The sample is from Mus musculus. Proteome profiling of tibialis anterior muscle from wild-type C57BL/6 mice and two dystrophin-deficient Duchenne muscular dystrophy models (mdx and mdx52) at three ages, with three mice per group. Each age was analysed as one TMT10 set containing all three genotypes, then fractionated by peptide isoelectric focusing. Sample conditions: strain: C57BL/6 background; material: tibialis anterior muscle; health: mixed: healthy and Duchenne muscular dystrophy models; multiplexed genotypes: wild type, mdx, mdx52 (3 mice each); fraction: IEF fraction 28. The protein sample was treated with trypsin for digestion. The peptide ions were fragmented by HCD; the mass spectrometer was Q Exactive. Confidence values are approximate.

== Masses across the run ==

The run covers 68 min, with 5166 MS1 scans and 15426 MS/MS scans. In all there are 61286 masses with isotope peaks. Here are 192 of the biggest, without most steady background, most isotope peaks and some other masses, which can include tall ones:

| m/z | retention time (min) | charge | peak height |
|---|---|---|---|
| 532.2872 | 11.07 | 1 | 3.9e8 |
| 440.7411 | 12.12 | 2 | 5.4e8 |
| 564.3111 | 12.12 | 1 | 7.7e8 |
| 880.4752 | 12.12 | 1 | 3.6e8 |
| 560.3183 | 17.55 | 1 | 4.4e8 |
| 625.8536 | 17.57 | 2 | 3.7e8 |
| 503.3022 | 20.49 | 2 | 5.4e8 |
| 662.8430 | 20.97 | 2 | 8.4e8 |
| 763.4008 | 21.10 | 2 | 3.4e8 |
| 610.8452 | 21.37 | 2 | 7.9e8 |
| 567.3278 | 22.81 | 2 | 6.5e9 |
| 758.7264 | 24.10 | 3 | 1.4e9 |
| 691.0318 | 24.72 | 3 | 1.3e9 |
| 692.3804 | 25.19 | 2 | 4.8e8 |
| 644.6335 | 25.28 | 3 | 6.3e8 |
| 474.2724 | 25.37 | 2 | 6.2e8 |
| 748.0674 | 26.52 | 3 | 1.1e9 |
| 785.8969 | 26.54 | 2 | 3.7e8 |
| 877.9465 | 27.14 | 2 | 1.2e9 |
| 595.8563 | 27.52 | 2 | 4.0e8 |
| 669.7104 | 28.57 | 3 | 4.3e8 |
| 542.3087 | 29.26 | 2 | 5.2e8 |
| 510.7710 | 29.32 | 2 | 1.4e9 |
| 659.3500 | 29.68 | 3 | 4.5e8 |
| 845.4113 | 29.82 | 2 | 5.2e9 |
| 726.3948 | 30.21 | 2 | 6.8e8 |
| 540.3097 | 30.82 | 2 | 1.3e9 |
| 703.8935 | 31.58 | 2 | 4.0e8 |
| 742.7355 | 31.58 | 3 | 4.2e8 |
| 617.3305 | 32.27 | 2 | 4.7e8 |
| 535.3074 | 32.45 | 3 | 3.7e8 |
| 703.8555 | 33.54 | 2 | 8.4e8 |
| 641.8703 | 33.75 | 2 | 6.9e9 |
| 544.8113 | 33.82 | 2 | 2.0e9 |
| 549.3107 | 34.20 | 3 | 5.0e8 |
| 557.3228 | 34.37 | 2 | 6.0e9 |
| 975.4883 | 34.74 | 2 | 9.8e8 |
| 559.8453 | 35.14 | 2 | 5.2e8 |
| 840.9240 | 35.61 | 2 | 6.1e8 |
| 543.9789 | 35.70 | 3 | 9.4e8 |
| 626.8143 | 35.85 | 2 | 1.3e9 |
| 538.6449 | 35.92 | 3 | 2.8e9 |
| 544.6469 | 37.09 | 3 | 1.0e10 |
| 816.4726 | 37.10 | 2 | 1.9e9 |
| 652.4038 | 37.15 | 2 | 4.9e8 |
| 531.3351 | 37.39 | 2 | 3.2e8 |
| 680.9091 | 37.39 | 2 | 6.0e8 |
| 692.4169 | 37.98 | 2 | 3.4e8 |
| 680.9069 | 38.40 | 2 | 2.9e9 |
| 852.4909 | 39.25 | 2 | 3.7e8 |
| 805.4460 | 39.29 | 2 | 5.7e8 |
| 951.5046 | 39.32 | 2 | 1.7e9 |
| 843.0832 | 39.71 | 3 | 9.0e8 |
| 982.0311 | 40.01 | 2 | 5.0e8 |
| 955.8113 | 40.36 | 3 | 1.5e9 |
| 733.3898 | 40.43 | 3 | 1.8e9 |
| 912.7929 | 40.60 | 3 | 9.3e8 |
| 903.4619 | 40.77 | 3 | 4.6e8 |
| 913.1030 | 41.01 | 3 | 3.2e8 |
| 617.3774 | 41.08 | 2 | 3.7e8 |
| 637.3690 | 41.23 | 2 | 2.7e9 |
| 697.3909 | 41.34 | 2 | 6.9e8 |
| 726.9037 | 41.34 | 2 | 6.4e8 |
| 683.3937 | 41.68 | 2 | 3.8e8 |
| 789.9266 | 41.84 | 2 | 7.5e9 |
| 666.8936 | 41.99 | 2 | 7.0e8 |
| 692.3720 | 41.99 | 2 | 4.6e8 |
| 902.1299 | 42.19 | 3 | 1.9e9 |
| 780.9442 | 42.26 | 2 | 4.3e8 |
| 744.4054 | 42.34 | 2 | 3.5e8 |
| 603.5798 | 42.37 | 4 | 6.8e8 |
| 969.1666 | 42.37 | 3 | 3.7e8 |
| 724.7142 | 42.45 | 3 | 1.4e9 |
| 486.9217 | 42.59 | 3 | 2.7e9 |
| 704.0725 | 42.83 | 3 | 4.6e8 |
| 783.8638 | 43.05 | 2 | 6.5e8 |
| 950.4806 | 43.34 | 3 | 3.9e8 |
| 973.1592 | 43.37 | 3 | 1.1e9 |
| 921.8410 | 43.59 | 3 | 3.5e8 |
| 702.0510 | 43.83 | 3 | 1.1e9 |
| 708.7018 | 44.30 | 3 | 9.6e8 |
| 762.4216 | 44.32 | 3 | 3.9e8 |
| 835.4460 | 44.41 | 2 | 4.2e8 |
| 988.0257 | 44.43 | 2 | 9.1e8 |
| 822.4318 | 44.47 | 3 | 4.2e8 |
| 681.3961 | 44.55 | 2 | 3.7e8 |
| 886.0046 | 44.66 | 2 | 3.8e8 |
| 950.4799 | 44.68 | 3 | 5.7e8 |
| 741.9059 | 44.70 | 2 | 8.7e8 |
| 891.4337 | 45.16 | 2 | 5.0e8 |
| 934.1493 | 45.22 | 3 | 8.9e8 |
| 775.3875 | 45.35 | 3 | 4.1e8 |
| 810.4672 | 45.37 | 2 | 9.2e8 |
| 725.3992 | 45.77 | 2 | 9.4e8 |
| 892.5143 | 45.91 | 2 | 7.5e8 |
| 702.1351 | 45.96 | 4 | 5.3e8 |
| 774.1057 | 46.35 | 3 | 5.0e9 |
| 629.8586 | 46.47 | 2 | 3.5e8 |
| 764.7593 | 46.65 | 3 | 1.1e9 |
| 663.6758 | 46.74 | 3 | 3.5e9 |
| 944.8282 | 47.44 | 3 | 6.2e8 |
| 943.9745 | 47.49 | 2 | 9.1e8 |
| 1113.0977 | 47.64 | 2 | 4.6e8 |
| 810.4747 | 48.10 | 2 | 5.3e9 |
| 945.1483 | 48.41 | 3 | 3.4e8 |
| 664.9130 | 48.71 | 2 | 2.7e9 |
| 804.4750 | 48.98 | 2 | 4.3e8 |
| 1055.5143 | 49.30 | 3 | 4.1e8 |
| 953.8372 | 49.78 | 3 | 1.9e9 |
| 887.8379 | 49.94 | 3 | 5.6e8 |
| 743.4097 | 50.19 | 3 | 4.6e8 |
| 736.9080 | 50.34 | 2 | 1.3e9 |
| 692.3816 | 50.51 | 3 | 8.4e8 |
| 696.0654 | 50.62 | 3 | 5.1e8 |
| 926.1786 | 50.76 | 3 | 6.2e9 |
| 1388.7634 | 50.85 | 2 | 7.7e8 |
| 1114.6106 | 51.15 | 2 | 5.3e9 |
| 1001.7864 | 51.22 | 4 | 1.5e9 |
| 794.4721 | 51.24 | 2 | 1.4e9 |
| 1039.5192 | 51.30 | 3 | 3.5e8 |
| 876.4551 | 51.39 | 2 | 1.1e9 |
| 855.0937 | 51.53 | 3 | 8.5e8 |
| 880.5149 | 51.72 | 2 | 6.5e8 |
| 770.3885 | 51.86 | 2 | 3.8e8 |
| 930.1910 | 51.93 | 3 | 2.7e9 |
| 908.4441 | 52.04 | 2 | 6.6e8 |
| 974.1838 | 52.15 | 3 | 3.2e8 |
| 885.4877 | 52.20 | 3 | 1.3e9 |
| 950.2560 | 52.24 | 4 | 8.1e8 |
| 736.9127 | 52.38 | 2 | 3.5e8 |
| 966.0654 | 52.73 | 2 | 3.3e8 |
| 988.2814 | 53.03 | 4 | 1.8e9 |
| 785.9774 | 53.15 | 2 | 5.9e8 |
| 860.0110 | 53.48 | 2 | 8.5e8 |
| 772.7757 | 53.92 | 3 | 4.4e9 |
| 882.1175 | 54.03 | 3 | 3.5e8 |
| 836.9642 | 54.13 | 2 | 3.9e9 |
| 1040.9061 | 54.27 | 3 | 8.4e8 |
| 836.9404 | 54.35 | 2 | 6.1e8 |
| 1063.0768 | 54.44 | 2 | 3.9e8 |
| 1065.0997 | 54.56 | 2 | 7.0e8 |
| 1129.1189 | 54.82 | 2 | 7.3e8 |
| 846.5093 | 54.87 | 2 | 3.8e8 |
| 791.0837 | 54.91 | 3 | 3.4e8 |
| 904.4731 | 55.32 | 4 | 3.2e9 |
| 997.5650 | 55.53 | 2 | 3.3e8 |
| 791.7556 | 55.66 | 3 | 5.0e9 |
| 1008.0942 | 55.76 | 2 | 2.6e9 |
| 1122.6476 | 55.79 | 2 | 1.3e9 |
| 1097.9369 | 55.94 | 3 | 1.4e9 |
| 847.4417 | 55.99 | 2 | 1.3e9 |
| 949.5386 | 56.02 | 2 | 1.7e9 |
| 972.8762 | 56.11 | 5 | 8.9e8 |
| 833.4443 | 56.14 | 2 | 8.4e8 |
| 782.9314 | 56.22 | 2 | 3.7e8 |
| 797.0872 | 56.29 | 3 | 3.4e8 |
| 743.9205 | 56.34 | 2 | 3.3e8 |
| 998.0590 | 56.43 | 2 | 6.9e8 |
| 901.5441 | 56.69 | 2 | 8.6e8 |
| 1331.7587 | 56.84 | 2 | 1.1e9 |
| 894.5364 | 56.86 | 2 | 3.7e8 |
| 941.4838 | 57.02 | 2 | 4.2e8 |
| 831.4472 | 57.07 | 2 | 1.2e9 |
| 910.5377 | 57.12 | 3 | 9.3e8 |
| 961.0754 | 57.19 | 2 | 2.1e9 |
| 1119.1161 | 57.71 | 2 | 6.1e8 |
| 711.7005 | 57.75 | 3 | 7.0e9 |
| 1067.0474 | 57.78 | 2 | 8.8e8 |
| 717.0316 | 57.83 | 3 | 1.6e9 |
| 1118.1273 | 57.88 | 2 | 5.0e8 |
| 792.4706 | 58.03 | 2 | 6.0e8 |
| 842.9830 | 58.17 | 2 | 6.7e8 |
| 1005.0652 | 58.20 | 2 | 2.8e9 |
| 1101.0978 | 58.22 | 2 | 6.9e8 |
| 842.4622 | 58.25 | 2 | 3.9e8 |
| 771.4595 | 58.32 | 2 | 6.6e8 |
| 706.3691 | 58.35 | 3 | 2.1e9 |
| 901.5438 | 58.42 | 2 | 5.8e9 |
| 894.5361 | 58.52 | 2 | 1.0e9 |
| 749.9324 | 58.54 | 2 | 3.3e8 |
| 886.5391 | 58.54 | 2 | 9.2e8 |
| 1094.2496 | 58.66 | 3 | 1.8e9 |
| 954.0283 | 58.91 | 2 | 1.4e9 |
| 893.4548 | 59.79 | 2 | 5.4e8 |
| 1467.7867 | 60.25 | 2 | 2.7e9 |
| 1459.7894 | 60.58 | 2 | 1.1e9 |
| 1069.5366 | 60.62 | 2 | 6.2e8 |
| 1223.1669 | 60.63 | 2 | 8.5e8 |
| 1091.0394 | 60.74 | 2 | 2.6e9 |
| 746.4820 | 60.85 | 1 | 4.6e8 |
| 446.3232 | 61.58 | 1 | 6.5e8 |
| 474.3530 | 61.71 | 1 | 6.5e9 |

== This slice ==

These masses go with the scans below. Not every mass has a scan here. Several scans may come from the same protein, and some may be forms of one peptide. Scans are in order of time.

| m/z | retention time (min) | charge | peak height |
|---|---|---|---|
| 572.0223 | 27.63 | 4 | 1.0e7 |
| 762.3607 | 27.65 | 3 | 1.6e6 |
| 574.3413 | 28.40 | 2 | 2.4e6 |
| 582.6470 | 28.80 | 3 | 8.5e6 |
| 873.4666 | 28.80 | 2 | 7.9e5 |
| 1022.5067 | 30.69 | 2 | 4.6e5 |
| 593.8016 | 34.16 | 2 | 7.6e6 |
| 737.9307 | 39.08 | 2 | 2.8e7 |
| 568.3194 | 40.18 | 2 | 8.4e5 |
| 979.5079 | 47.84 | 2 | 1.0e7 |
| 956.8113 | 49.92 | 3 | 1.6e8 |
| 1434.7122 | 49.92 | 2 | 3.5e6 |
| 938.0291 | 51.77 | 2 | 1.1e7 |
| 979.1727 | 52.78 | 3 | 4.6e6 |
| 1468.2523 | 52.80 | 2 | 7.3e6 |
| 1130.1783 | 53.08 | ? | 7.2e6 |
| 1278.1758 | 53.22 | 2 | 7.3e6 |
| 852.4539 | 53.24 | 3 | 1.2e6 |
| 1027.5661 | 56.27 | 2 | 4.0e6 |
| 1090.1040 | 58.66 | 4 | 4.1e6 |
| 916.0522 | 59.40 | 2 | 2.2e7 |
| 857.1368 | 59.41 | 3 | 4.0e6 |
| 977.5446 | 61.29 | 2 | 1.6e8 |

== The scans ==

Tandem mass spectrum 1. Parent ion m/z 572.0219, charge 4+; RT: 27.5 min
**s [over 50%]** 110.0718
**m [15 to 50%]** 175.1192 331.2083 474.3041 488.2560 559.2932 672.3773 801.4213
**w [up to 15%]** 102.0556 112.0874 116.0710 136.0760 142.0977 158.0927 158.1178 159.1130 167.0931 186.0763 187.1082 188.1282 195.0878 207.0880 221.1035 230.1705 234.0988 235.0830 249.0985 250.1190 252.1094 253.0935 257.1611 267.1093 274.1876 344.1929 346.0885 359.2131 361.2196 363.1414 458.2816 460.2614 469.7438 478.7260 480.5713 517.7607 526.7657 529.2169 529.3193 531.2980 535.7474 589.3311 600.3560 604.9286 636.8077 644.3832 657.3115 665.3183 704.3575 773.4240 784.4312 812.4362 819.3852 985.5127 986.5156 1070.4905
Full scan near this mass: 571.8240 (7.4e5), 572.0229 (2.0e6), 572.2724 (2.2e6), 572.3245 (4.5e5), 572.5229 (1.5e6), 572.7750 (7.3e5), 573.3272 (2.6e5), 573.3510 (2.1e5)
Peak identities: 175.1192 is y(1); 274.1876 is y(2); 361.2196 is y(3); 474.3041 is y(4); 589.3311 is y(5); 704.3575 is y(6); 819.3852 is y(7); 478.7260 is y(8)²⁺; 1070.4905 is y(10); 535.7474 is y(10)²⁺; 359.2131 is b(1); 488.2560 is b(2); 559.2932 is b(3); 672.3773 is b(4); 801.4213 is b(5); 469.7438 is b(6)²⁺; 526.7657 is b(7)²⁺; 636.8077 is b(9)²⁺; 665.3183 is b(10)²⁺; 158.0927 is y(1)-NH3; 257.1611 is y(2)-NH3; 344.1929 is y(3)-NH3; 517.7607 is b(7)-H2O²⁺; 460.2614 is a(2); 531.2980 is a(3); 644.3832 is a(4); 773.4240 is a(5); 159.1130 is internal-SV-CO; 167.0931 is internal-GH-CO; 187.1082 is internal-SV; 195.0878 is internal-GH; 249.0985 is internal-EH-H2O; 252.1094 is internal-HN; 253.0935 is internal-HD; 267.1093 is internal-EH; 346.0885 is internal-DDD; 102.0556 is immonium E; 110.0718 is immonium H; 112.0874 is immonium R-NH3; 136.0760 is immonium Y; 230.1705 is cleaved tag
Interpretation: (+229.16)-EEAIEHNYGGHDDDLSVR 99%

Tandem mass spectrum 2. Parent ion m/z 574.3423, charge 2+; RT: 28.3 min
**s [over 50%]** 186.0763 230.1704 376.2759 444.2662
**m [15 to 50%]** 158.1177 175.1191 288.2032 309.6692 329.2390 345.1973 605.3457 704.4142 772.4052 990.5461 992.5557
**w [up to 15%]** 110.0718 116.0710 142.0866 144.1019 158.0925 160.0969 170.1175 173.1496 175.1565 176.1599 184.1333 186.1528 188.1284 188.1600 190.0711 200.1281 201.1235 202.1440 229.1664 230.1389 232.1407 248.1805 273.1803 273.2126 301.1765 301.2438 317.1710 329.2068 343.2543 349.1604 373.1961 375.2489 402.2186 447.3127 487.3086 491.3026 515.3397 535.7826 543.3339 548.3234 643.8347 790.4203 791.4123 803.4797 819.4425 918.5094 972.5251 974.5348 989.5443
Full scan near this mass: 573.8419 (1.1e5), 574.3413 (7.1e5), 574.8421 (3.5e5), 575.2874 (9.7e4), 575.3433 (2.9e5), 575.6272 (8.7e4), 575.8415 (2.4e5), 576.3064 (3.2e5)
Peak identities: 376.2759 is y(1); 491.3026 is y(2); 548.3234 is y(3); 605.3457 is y(4); 704.4142 is y(5); 819.4425 is y(6); 329.2390 is b(1); 444.2662 is b(2); 543.3339 is b(3); 772.4052 is b(6); 301.2438 is a(1); 515.3397 is a(3); 230.1704 is cleaved tag
Interpretation: (+229.16)-VDVGGDK(+229.16) 99%

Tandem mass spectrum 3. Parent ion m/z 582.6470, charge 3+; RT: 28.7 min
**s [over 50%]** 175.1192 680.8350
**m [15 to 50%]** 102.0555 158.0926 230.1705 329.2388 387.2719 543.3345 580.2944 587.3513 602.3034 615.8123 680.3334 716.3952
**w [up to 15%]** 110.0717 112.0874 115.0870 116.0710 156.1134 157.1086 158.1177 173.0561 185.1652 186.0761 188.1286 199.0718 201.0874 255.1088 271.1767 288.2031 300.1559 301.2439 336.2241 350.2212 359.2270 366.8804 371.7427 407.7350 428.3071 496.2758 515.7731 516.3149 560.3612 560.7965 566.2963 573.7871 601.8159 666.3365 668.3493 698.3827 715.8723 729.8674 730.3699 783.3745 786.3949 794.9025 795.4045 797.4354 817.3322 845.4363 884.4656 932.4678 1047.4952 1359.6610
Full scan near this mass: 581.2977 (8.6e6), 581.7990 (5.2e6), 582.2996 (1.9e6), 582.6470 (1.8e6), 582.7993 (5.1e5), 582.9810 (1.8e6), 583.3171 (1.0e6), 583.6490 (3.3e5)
Peak identities: 175.1192 is y(1); 288.2031 is y(2); 387.2719 is y(3); 516.3149 is y(4); 587.3513 is y(5); 716.3952 is y(6); 845.4363 is y(7); 932.4678 is y(8); 1047.4952 is y(9); 602.3034 is y(10)²⁺; 329.2388 is b(1); 428.3071 is b(2); 543.3345 is b(3); 350.2212 is b(4)²⁺; 407.7350 is b(5)²⁺; 515.7731 is b(7)²⁺; 580.2944 is b(8)²⁺; 615.8123 is b(9)²⁺; 1359.6610 is b(10); 680.3334 is b(10)²⁺; 729.8674 is b(11)²⁺; 157.1086 is y(1)-H2O; 158.0926 is y(1)-NH3; 271.1767 is y(2)-NH3; 698.3827 is y(6)-H2O; 797.4354 is b(5)-NH3; 884.4656 is b(6)-NH3; 301.2439 is a(1); 201.0874 is internal-EA; 300.1559 is internal-AEV; 102.0555 is immonium E; 112.0874 is immonium R-NH3; 230.1705 is cleaved tag; 680.8350 is b(10)²⁺ iso1; 730.3699 is b(11)²⁺ iso1
Interpretation: (+229.16)-VVDRDSEEAEVIR 99%

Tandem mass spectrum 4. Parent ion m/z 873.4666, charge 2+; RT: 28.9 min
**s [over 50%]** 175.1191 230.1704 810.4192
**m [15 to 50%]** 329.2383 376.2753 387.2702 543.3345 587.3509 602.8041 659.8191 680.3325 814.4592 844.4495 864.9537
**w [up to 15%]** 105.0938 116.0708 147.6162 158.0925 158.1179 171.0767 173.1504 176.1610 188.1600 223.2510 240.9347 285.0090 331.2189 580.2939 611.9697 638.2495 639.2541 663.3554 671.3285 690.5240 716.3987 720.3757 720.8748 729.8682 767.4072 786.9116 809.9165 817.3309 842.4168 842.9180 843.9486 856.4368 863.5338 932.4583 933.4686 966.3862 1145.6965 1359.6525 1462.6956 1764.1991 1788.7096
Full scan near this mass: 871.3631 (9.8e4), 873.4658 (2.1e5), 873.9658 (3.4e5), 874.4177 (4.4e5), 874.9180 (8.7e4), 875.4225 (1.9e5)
Same neutral mass as scan 3, in a different charge state and at about the same time. Recurring here: scan 3's b(10), b(10)²⁺, b(11)²⁺, y(1), y(3), y(5), y(6) and y(8).
Peak identities: 175.1191 is y(1); 387.2702 is y(3); 587.3509 is y(5); 716.3987 is y(6); 932.4583 is y(8); 659.8191 is y(11)²⁺; 329.2383 is b(1); 543.3345 is b(3); 814.4592 is b(5); 580.2939 is b(8)²⁺; 1359.6525 is b(10); 680.3325 is b(10)²⁺; 729.8682 is b(11)²⁺; 158.0925 is y(1)-NH3; 671.3285 is b(10)-H2O²⁺; 864.9537 is prec-NH3²⁺; 230.1704 is cleaved tag
Interpretation: (+229.16)-VVDRDSEEAEVIR 99%

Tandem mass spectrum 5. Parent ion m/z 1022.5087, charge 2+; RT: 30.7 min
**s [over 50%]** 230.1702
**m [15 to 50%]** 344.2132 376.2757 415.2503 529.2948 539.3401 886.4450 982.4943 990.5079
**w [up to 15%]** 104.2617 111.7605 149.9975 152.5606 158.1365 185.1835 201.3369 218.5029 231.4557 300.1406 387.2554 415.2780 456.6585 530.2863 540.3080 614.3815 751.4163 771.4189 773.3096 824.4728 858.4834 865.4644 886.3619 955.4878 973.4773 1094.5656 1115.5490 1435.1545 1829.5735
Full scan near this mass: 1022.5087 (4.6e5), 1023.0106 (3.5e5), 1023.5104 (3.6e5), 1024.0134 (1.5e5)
Peak identities: 376.2757 is y(1); 539.3401 is y(2); 344.2132 is b(1); 415.2503 is b(2); 529.2948 is b(3); 771.4189 is b(5); 886.4450 is b(6); 1115.5490 is b(8); 751.4163 is y(4)-CH4SO; 865.4644 is y(5)-CH4SO; 1094.5656 is y(7)-CH4SO; 387.2554 is a(2); 990.5079 is prec-CH4SO²⁺; 230.1702 is cleaved tag
Interpretation: (+229.16)-NANLEDTQNM(+15.99)EYK(+229.16) 99%

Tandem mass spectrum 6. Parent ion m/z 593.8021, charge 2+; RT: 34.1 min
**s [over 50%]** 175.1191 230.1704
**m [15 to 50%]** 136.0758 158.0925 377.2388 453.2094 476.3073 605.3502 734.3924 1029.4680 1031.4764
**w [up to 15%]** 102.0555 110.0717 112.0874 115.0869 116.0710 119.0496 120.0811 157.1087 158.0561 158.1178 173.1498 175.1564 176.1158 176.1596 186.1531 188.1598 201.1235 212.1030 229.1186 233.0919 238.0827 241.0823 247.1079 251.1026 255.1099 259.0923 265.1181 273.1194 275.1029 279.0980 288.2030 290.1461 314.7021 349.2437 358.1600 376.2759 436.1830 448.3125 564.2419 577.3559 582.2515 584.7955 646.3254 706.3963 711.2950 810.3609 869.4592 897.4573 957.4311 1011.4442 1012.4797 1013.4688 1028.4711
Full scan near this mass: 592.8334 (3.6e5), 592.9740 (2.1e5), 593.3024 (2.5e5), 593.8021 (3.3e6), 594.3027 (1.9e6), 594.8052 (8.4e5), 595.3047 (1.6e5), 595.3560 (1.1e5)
Peak identities: 175.1191 is y(1); 290.1461 is y(2); 453.2094 is y(3); 582.2515 is y(4); 711.2950 is y(5); 810.3609 is y(6); 377.2388 is b(1); 476.3073 is b(2); 605.3502 is b(3); 734.3924 is b(4); 897.4573 is b(5); 1012.4797 is b(6); 157.1087 is y(1)-H2O; 158.0925 is y(1)-NH3; 273.1194 is y(2)-NH3; 436.1830 is y(3)-NH3; 564.2419 is y(4)-H2O; 349.2437 is a(1); 448.3125 is a(2); 577.3559 is a(3); 706.3963 is a(4); 869.4592 is a(5); 584.7955 is prec-H2O²⁺; 201.1235 is internal-VE-CO; 229.1186 is internal-VE; 241.0823 is internal-EE-H2O; 251.1026 is internal-YD-CO; 259.0923 is internal-EE; 279.0980 is internal-YD; 358.1600 is internal-VEE; 102.0555 is immonium E; 112.0874 is immonium R-NH3; 120.0811 is immonium F; 136.0758 is immonium Y; 230.1704 is cleaved tag
Interpretation: (+229.16)-FVEEYDR 99%

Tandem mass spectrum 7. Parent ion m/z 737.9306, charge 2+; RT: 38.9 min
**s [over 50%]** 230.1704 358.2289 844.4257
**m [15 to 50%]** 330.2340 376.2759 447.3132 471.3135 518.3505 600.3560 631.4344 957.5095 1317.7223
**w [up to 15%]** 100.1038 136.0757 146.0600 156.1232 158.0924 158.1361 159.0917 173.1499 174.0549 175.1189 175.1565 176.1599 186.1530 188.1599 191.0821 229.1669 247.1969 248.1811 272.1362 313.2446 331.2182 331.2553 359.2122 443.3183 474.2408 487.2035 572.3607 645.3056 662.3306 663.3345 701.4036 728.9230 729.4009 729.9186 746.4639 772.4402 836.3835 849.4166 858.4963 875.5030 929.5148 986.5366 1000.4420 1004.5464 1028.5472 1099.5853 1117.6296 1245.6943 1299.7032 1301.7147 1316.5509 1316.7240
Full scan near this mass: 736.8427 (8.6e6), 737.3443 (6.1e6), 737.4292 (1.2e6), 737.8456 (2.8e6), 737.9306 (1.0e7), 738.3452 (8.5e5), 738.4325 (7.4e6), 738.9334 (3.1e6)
Peak identities: 376.2759 is y(1); 447.3132 is y(2); 518.3505 is y(3); 631.4344 is y(4); 746.4639 is y(5); 875.5030 is y(6); 1004.5464 is y(7); 1117.6296 is y(8); 358.2289 is b(1); 471.3135 is b(2); 600.3560 is b(3); 729.4009 is b(4); 844.4257 is b(5); 957.5095 is b(6); 1028.5472 is b(7); 1099.5853 is b(8); 986.5366 is y(7)-H2O; 330.2340 is a(1); 443.3183 is a(2); 572.3607 is a(3); 701.4036 is a(4); 929.5148 is a(6); 728.9230 is prec-H2O²⁺; 487.2035 is internal-LEED; 230.1704 is cleaved tag
Interpretation: (+229.16)-QLEEDIAAK(+229.16) 99%

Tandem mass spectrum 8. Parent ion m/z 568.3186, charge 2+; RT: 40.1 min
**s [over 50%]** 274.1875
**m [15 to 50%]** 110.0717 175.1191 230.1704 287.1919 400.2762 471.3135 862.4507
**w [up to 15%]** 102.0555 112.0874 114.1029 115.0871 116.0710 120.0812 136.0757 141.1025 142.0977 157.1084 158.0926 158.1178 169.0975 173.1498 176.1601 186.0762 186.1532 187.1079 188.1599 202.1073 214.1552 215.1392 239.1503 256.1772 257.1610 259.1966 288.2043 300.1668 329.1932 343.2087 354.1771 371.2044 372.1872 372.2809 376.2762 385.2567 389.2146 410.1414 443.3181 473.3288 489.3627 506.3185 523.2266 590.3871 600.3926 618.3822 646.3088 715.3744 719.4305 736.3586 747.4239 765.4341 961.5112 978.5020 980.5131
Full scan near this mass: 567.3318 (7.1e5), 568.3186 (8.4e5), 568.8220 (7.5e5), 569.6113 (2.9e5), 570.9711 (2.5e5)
Peak identities: 175.1191 is y(1); 274.1875 is y(2); 389.2146 is y(3); 736.3586 is y(6); 287.1919 is b(1); 400.2762 is b(2); 471.3135 is b(3); 618.3822 is b(4); 747.4239 is b(5); 862.4507 is b(6); 961.5112 is b(7); 157.1084 is y(1)-H2O; 158.0926 is y(1)-NH3; 256.1772 is y(2)-H2O; 257.1610 is y(2)-NH3; 371.2044 is y(3)-H2O; 372.1872 is y(3)-NH3; 259.1966 is a(1); 372.2809 is a(2); 443.3181 is a(3); 590.3871 is a(4); 719.4305 is a(5); 102.0555 is immonium E; 112.0874 is immonium R-NH3; 120.0812 is immonium F; 230.1704 is cleaved tag
Interpretation: (+229.16)-GIAFEDVR 99%

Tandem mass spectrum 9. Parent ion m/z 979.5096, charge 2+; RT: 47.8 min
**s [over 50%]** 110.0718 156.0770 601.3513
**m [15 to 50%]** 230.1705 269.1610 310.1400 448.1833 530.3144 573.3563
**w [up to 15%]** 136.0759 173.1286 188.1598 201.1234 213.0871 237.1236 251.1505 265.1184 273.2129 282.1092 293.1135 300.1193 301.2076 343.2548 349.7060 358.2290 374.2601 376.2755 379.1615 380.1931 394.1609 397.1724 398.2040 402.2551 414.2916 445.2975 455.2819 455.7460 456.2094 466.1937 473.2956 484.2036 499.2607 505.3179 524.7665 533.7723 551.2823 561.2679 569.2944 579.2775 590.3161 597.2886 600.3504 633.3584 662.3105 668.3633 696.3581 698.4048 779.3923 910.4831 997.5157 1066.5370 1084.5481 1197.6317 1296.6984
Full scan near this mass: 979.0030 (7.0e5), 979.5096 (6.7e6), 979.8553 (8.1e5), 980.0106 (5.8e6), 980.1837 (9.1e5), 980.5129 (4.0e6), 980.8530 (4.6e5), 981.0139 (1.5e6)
Peak identities: 156.0770 is y(1); 269.1610 is y(2); 398.2040 is y(3); 561.2679 is y(4); 662.3105 is y(5); 524.7665 is y(9)²⁺; 301.2076 is b(1); 402.2551 is b(2); 473.2956 is b(3); 530.3144 is b(4); 601.3513 is b(5); 698.4048 is b(6); 910.4831 is b(8); 997.5157 is b(9); 1084.5481 is b(10); 1197.6317 is b(11); 1296.6984 is b(12); 251.1505 is y(2)-H2O; 380.1931 is y(3)-H2O; 455.2819 is b(3)-H2O; 1066.5370 is b(10)-H2O; 273.2129 is a(1); 374.2601 is a(2); 445.2975 is a(3); 573.3563 is a(5); 173.1286 is internal-SL-CO; 201.1234 is internal-SL; 213.0871 is internal-PD; 237.1236 is internal-TY-CO; 265.1184 is internal-TY; 282.1092 is internal-PDS-H2O; 293.1135 is internal-YE; 300.1193 is internal-PDS; 310.1400 is internal-PPD; 394.1609 is internal-TYE; 397.1724 is internal-PPDS; 484.2036 is internal-PPDSS; 597.2886 is internal-PPDSSL; 110.0718 is immonium H; 136.0759 is immonium Y; 230.1705 is cleaved tag
Interpretation: (+229.16)-ATAGAPPDSSLVTYELH 99%

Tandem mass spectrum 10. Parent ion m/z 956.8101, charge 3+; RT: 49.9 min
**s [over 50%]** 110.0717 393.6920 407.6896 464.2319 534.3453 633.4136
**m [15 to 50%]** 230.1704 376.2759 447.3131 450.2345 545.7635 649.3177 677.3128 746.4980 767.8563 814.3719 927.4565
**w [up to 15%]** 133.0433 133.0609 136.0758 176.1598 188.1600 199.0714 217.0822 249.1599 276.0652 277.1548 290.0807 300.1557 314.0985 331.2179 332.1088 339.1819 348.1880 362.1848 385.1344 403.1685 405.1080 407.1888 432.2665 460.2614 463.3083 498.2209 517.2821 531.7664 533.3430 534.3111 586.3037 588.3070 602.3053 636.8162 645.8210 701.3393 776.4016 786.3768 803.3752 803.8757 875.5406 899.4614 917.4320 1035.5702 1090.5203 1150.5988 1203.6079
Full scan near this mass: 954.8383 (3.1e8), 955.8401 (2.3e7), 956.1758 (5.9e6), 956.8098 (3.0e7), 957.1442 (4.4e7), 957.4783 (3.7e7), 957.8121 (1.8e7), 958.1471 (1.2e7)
Peak identities: 376.2759 is y(1); 447.3131 is y(2); 534.3453 is y(3); 633.4136 is y(4); 746.4980 is y(5); 875.5406 is y(6); 1035.5702 is y(7); 1150.5988 is y(8); 331.2179 is b(1); 460.2614 is b(2); 517.2821 is b(3); 677.3128 is b(4); 814.3719 is b(5); 407.6896 is b(5)²⁺; 927.4565 is b(6); 464.2319 is b(6)²⁺; 1090.5203 is b(7); 545.7635 is b(7)²⁺; 1203.6079 is b(8); 602.3053 is b(8)²⁺; 645.8210 is b(9)²⁺; 767.8563 is b(11)²⁺; 803.3752 is b(12)²⁺; 917.4320 is b(14)²⁺; 636.8162 is b(9)-H2O²⁺; 701.3393 is b(10)-H2O²⁺; 432.2665 is a(2); 649.3177 is a(4); 786.3768 is a(5); 899.4614 is a(6); 199.0714 is internal-SE-H2O; 217.0822 is internal-SE; 249.1599 is internal-LY-CO; 276.0652 is internal-DC(+57.02); 277.1548 is internal-LY; 290.0807 is internal-C(+57.02)E; 300.1557 is internal-DAL; 314.0985 is internal-SED-H2O; 332.1088 is internal-SED; 405.1080 is internal-DC(+57.02)E; 110.0717 is immonium H; 133.0433 is immonium C(cam); 136.0758 is immonium Y; 230.1704 is cleaved tag; 803.8757 is b(12)²⁺ iso1
Interpretation: (+229.16)-TEGC(+57.02)HLYLSEDALDC(+57.02)EIVSAK(+229.16) 99%

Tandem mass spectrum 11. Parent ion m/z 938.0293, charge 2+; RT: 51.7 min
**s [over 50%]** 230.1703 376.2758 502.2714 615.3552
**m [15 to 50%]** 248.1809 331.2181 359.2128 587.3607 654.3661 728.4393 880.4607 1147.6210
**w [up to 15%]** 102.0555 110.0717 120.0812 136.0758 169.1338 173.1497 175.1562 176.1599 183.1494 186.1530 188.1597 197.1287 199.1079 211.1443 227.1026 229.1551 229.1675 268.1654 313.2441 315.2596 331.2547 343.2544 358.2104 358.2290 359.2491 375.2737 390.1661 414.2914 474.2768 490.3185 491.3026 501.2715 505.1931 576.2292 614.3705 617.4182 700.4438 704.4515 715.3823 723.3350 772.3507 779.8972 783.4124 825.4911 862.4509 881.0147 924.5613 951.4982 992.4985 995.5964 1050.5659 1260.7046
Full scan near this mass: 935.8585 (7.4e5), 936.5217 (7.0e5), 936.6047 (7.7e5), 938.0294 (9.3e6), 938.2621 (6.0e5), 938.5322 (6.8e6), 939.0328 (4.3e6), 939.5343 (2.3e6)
Peak identities: 376.2758 is y(1); 491.3026 is y(2); 654.3661 is y(3); 783.4124 is y(4); 880.4607 is y(5); 951.4982 is y(6); 1050.5659 is y(7); 1147.6210 is y(8); 1260.7046 is y(9); 359.2128 is b(1); 502.2714 is b(2); 615.3552 is b(3); 728.4393 is b(4); 825.4911 is b(5); 924.5613 is b(6); 995.5964 is b(7); 359.2491 is y(1)-NH3; 862.4509 is y(5)-H2O; 331.2181 is a(1); 474.2768 is a(2); 587.3607 is a(3); 700.4438 is a(4); 169.1338 is internal-PV-CO; 183.1494 is internal-IP-CO; 197.1287 is internal-PV; 199.1079 is internal-PE-CO; 211.1443 is internal-IP; 227.1026 is internal-PE; 268.1654 is internal-PVA; 390.1661 is internal-PEY; 505.1931 is internal-PEYD; 102.0555 is immonium E; 136.0758 is immonium Y; 230.1703 is cleaved tag
Interpretation: (+229.16)-EE(+14.02)IIPVAPEYDK(+229.16) 90%

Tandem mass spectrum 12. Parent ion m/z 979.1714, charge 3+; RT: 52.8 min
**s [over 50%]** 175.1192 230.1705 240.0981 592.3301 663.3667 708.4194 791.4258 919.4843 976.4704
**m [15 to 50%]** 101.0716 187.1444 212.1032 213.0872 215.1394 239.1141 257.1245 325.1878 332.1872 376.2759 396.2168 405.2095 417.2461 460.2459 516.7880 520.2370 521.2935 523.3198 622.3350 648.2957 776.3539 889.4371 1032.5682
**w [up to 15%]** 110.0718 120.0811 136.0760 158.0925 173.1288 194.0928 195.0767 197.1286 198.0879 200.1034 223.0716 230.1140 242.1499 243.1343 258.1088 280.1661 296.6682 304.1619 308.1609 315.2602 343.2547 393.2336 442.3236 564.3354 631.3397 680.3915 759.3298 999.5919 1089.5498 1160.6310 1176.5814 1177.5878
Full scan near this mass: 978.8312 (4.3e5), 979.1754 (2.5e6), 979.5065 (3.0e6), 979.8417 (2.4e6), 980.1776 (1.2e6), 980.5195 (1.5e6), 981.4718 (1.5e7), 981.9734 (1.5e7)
Peak identities: 175.1192 is y(1); 304.1619 is y(2); 405.2095 is y(3); 520.2370 is y(4); 648.2957 is y(5); 776.3539 is y(6); 889.4371 is y(7); 976.4704 is y(8); 1089.5498 is y(9); 1176.5814 is y(10); 393.2336 is b(1); 521.2935 is b(2); 592.3301 is b(3); 663.3667 is b(4); 791.4258 is b(5); 919.4843 is b(6); 1032.5682 is b(7); 1160.6310 is b(8); 158.0925 is y(1)-NH3; 759.3298 is y(6)-NH3; 564.3354 is a(3); 187.1444 is internal-TL-CO; 197.1286 is internal-TL-H2O; 200.1034 is internal-QA; 212.1032 is internal-QT-H2O; 215.1394 is internal-TL; 230.1140 is internal-QT; 240.0981 is internal-EQ-H2O; 242.1499 is internal-QL; 243.1343 is internal-LE; 257.1245 is internal-QQ; 258.1088 is internal-EQ; 101.0716 is immonium Q; 136.0760 is immonium Y; 230.1705 is cleaved tag; 1177.5878 is y(10) iso1
Interpretation: (+229.16)-YQAAQQLQTLEQQSISLQQDTER 99%

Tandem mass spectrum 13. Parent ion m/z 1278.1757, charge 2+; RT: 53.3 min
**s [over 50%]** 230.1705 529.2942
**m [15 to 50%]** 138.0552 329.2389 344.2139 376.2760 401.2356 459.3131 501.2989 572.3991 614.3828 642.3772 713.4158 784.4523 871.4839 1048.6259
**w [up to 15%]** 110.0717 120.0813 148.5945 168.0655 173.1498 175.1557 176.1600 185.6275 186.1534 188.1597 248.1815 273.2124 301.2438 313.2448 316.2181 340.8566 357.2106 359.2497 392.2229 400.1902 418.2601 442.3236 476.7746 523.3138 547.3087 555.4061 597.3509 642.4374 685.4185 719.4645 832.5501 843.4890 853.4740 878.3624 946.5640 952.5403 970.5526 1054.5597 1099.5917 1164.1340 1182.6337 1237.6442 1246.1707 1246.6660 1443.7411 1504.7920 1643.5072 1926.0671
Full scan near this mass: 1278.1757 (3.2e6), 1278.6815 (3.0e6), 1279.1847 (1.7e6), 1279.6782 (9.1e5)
Peak identities: 376.2760 is y(1); 523.3138 is y(2); 344.2139 is b(1); 401.2356 is b(2); 529.2942 is b(3); 642.3772 is b(4); 713.4158 is b(5); 784.4523 is b(6); 871.4839 is b(7); 970.5526 is b(8); 1099.5917 is b(9); 1443.7411 is b(13); 359.2497 is y(1)-NH3; 459.3131 is y(2)-CH4SO; 572.3991 is y(3)-CH4SO; 719.4645 is y(4)-CH4SO; 832.5501 is y(5)-CH4SO; 1048.6259 is y(7)-CH4SO; 853.4740 is b(7)-H2O; 952.5403 is b(8)-H2O; 1182.6337 is b(10)-H2O; 316.2181 is a(1); 501.2989 is a(3); 614.3828 is a(4); 685.4185 is a(5); 843.4890 is a(7); 1246.1707 is prec-CH4SO²⁺; 120.0813 is immonium F; 230.1705 is cleaved tag; 1246.6660 is prec-CH4SO²⁺ iso1
Interpretation: (+229.16)-NGQLAASVETAGDSELFLM(+15.99)K(+229.16) 99%

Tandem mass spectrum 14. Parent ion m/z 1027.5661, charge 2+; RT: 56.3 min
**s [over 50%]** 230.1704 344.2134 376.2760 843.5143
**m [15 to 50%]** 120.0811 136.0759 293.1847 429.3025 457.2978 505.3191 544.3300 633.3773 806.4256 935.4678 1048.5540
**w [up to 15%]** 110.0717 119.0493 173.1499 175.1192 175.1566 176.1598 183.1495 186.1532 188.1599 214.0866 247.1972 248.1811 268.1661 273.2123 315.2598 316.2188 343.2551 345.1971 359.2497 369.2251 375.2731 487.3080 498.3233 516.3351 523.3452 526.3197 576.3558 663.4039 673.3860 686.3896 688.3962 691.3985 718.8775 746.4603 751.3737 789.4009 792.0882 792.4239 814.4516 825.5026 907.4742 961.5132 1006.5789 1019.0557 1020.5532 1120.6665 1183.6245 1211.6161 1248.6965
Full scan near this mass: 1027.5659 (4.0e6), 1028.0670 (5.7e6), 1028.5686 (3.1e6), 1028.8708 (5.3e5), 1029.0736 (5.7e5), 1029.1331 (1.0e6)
Peak identities: 376.2760 is y(1); 505.3191 is y(2); 576.3558 is y(3); 633.3773 is y(4); 746.4603 is y(5); 843.5143 is y(6); 1006.5789 is y(7); 1248.6965 is y(9); 344.2134 is b(1); 457.2978 is b(2); 544.3300 is b(3); 691.3985 is b(4); 806.4256 is b(5); 935.4678 is b(6); 1048.5540 is b(7); 1211.6161 is b(8); 359.2497 is y(1)-NH3; 487.3080 is y(2)-H2O; 825.5026 is y(6)-H2O; 526.3197 is b(3)-H2O; 673.3860 is b(4)-H2O; 789.4009 is b(5)-NH3; 316.2188 is a(1); 429.3025 is a(2); 516.3351 is a(3); 663.4039 is a(4); 907.4742 is a(6); 1020.5532 is a(7); 1183.6245 is a(8); 1019.0557 is prec-NH3²⁺; 268.1661 is internal-PLG; 120.0811 is immonium F; 136.0759 is immonium Y; 230.1704 is cleaved tag
Interpretation: (+229.16)-NLSFDELYPLGAEK(+229.16) 99%

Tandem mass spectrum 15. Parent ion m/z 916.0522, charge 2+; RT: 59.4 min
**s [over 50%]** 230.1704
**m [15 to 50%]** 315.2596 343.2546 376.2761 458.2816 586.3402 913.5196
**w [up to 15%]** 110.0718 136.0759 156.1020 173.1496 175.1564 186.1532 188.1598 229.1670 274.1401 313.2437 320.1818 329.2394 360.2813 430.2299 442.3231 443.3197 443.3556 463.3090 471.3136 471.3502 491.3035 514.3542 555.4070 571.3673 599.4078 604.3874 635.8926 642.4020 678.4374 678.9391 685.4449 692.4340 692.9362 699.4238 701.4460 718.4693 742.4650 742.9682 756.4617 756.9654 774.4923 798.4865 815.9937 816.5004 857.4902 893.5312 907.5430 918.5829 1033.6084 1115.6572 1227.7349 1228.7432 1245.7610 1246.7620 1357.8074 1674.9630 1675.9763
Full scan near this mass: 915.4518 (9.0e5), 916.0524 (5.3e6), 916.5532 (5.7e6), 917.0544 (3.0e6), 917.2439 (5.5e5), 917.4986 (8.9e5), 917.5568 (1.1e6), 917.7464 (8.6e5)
Peak identities: 376.2761 is y(1); 491.3035 is y(2); 604.3874 is y(3); 774.4923 is y(5); 343.2546 is b(1); 458.2816 is b(2); 571.3673 is b(3); 642.4020 is b(4); 699.4238 is b(5); 857.4902 is b(7); 1115.6572 is y(9)-NH3; 315.2596 is a(1); 907.5430 is prec-NH3²⁺; 230.1704 is cleaved tag
Interpretation: (+229.16)-IDLAGSALSGILDK(+229.16) 99%

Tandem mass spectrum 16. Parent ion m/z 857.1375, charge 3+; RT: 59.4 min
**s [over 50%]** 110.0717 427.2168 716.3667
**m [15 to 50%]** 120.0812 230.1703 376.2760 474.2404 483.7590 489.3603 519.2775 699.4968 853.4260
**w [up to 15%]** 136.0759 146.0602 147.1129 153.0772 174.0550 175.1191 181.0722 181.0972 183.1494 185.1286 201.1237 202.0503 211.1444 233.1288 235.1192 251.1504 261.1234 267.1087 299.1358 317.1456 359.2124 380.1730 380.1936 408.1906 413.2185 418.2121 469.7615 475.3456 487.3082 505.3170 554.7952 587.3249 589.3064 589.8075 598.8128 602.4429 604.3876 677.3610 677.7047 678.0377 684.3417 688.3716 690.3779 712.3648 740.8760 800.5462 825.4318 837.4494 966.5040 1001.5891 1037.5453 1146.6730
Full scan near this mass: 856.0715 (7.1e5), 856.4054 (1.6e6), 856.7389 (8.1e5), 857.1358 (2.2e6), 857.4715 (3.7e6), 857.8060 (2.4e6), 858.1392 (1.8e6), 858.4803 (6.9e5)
Peak identities: 376.2760 is y(1); 489.3603 is y(2); 602.4429 is y(3); 699.4968 is y(4); 800.5462 is y(5); 1146.6730 is y(8); 359.2124 is b(1); 474.2404 is b(2); 587.3249 is b(3); 716.3667 is b(4); 853.4260 is b(5); 427.2168 is b(5)²⁺; 966.5040 is b(6); 483.7590 is b(6)²⁺; 1037.5453 is b(7); 519.2775 is b(7)²⁺; 554.7952 is b(8)²⁺; 712.3648 is b(11)²⁺; 740.8760 is b(12)²⁺; 1001.5891 is y(6)-NH3; 418.2121 is b(5)-H2O²⁺; 589.3064 is b(9)-H2O²⁺; 688.3716 is a(4); 825.4318 is a(5); 183.1494 is internal-PL-CO; 185.1286 is internal-LA; 201.1237 is internal-SL; 211.1444 is internal-PL; 251.1504 is internal-HL; 267.1087 is internal-EH; 380.1936 is internal-LEH; 110.0717 is immonium H; 230.1703 is cleaved tag; 589.8075 is b(9)-H2O²⁺ iso1
Interpretation: (+229.16)-EDLEHLAASLDGAW(+31.99)TPLLK(+229.16) 90%

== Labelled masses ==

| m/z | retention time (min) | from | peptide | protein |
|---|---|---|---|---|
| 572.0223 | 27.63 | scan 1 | (+229.16)-EEAIEHNYGGHDDDLSVR | Usp7 |
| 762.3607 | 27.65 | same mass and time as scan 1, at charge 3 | (+229.16)-EEAIEHNYGGHDDDLSVR | Usp7 |
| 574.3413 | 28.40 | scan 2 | (+229.16)-VDVGGDK(+229.16) | Cstb |
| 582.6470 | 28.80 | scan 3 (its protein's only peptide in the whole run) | (+229.16)-VVDRDSEEAEVIR | Parp1 (rests on one peptide) |
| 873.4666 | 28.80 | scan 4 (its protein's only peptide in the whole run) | (+229.16)-VVDRDSEEAEVIR | Parp1 (rests on one peptide) |
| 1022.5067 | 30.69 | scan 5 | (+229.16)-NANLEDTQNM(+15.99)EYK(+229.16) | Ahctf1 |
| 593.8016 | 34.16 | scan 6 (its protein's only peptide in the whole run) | (+229.16)-FVEEYDR | Ace (rests on one peptide) |
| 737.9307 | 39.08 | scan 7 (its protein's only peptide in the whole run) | (+229.16)-QLEEDIAAK(+229.16) | Tpm1 (rests on one peptide) |
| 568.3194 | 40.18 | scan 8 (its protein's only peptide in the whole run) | (+229.16)-GIAFEDVR | Acadm (rests on one peptide) |
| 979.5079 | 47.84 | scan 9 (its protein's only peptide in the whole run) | (+229.16)-ATAGAPPDSSLVTYELH | Dctn2 (rests on one peptide) |
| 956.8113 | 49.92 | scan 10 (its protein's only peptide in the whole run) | (+229.16)-TEGC(+57.02)HLYLSEDALDC(+57.02)EIVSAK(+229.16) | Cap2 (rests on one peptide) |
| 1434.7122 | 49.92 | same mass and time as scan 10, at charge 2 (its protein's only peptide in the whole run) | (+229.16)-TEGC(+57.02)HLYLSEDALDC(+57.02)EIVSAK(+229.16) | Cap2 (rests on one peptide) |
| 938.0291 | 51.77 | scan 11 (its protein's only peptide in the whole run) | (+229.16)-EE(+14.02)IIPVAPEYDK(+229.16) | Acadm (rests on one peptide) |
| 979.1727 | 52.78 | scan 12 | (+229.16)-YQAAQQLQTLEQQSISLQQDTER | Lama5 |
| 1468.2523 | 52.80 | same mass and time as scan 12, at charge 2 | (+229.16)-YQAAQQLQTLEQQSISLQQDTER | Lama5 |
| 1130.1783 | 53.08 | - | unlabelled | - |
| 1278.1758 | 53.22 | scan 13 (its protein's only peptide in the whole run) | (+229.16)-NGQLAASVETAGDSELFLM(+15.99)K(+229.16) | Fscn1 (rests on one peptide) |
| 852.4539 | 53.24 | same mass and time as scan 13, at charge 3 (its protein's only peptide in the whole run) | (+229.16)-NGQLAASVETAGDSELFLM(+15.99)K(+229.16) | Fscn1 (rests on one peptide) |
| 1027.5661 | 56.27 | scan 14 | (+229.16)-NLSFDELYPLGAEK(+229.16) | Ahctf1 |
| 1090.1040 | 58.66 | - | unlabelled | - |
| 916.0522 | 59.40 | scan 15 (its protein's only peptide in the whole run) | (+229.16)-IDLAGSALSGILDK(+229.16) | Sh3kbp1 (rests on one peptide) |
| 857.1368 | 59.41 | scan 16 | (+229.16)-EDLEHLAASLDGAW(+31.99)TPLLK(+229.16) | Lama5 |
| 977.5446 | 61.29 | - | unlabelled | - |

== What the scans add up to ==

- Scans 5 and 14: 2 peptides of Protein ELYS (Ahctf1, Q8CJF7). These scans cover residues 1539-1552 and 1894-1906 of its 2243 residues.
- Scans 8 and 11: 2 peptides of Medium-chain specific acyl-CoA dehydrogenase, mitochondrial (Acadm, P45952). These scans cover residues 58-69 and 249-256 of its 421 residues.
- Scans 12 and 16: 2 peptides of Laminin subunit alpha-5 (Lama5, Q61001). These scans cover residues 2229-2251 and 2454-2472 of its 3718 residues.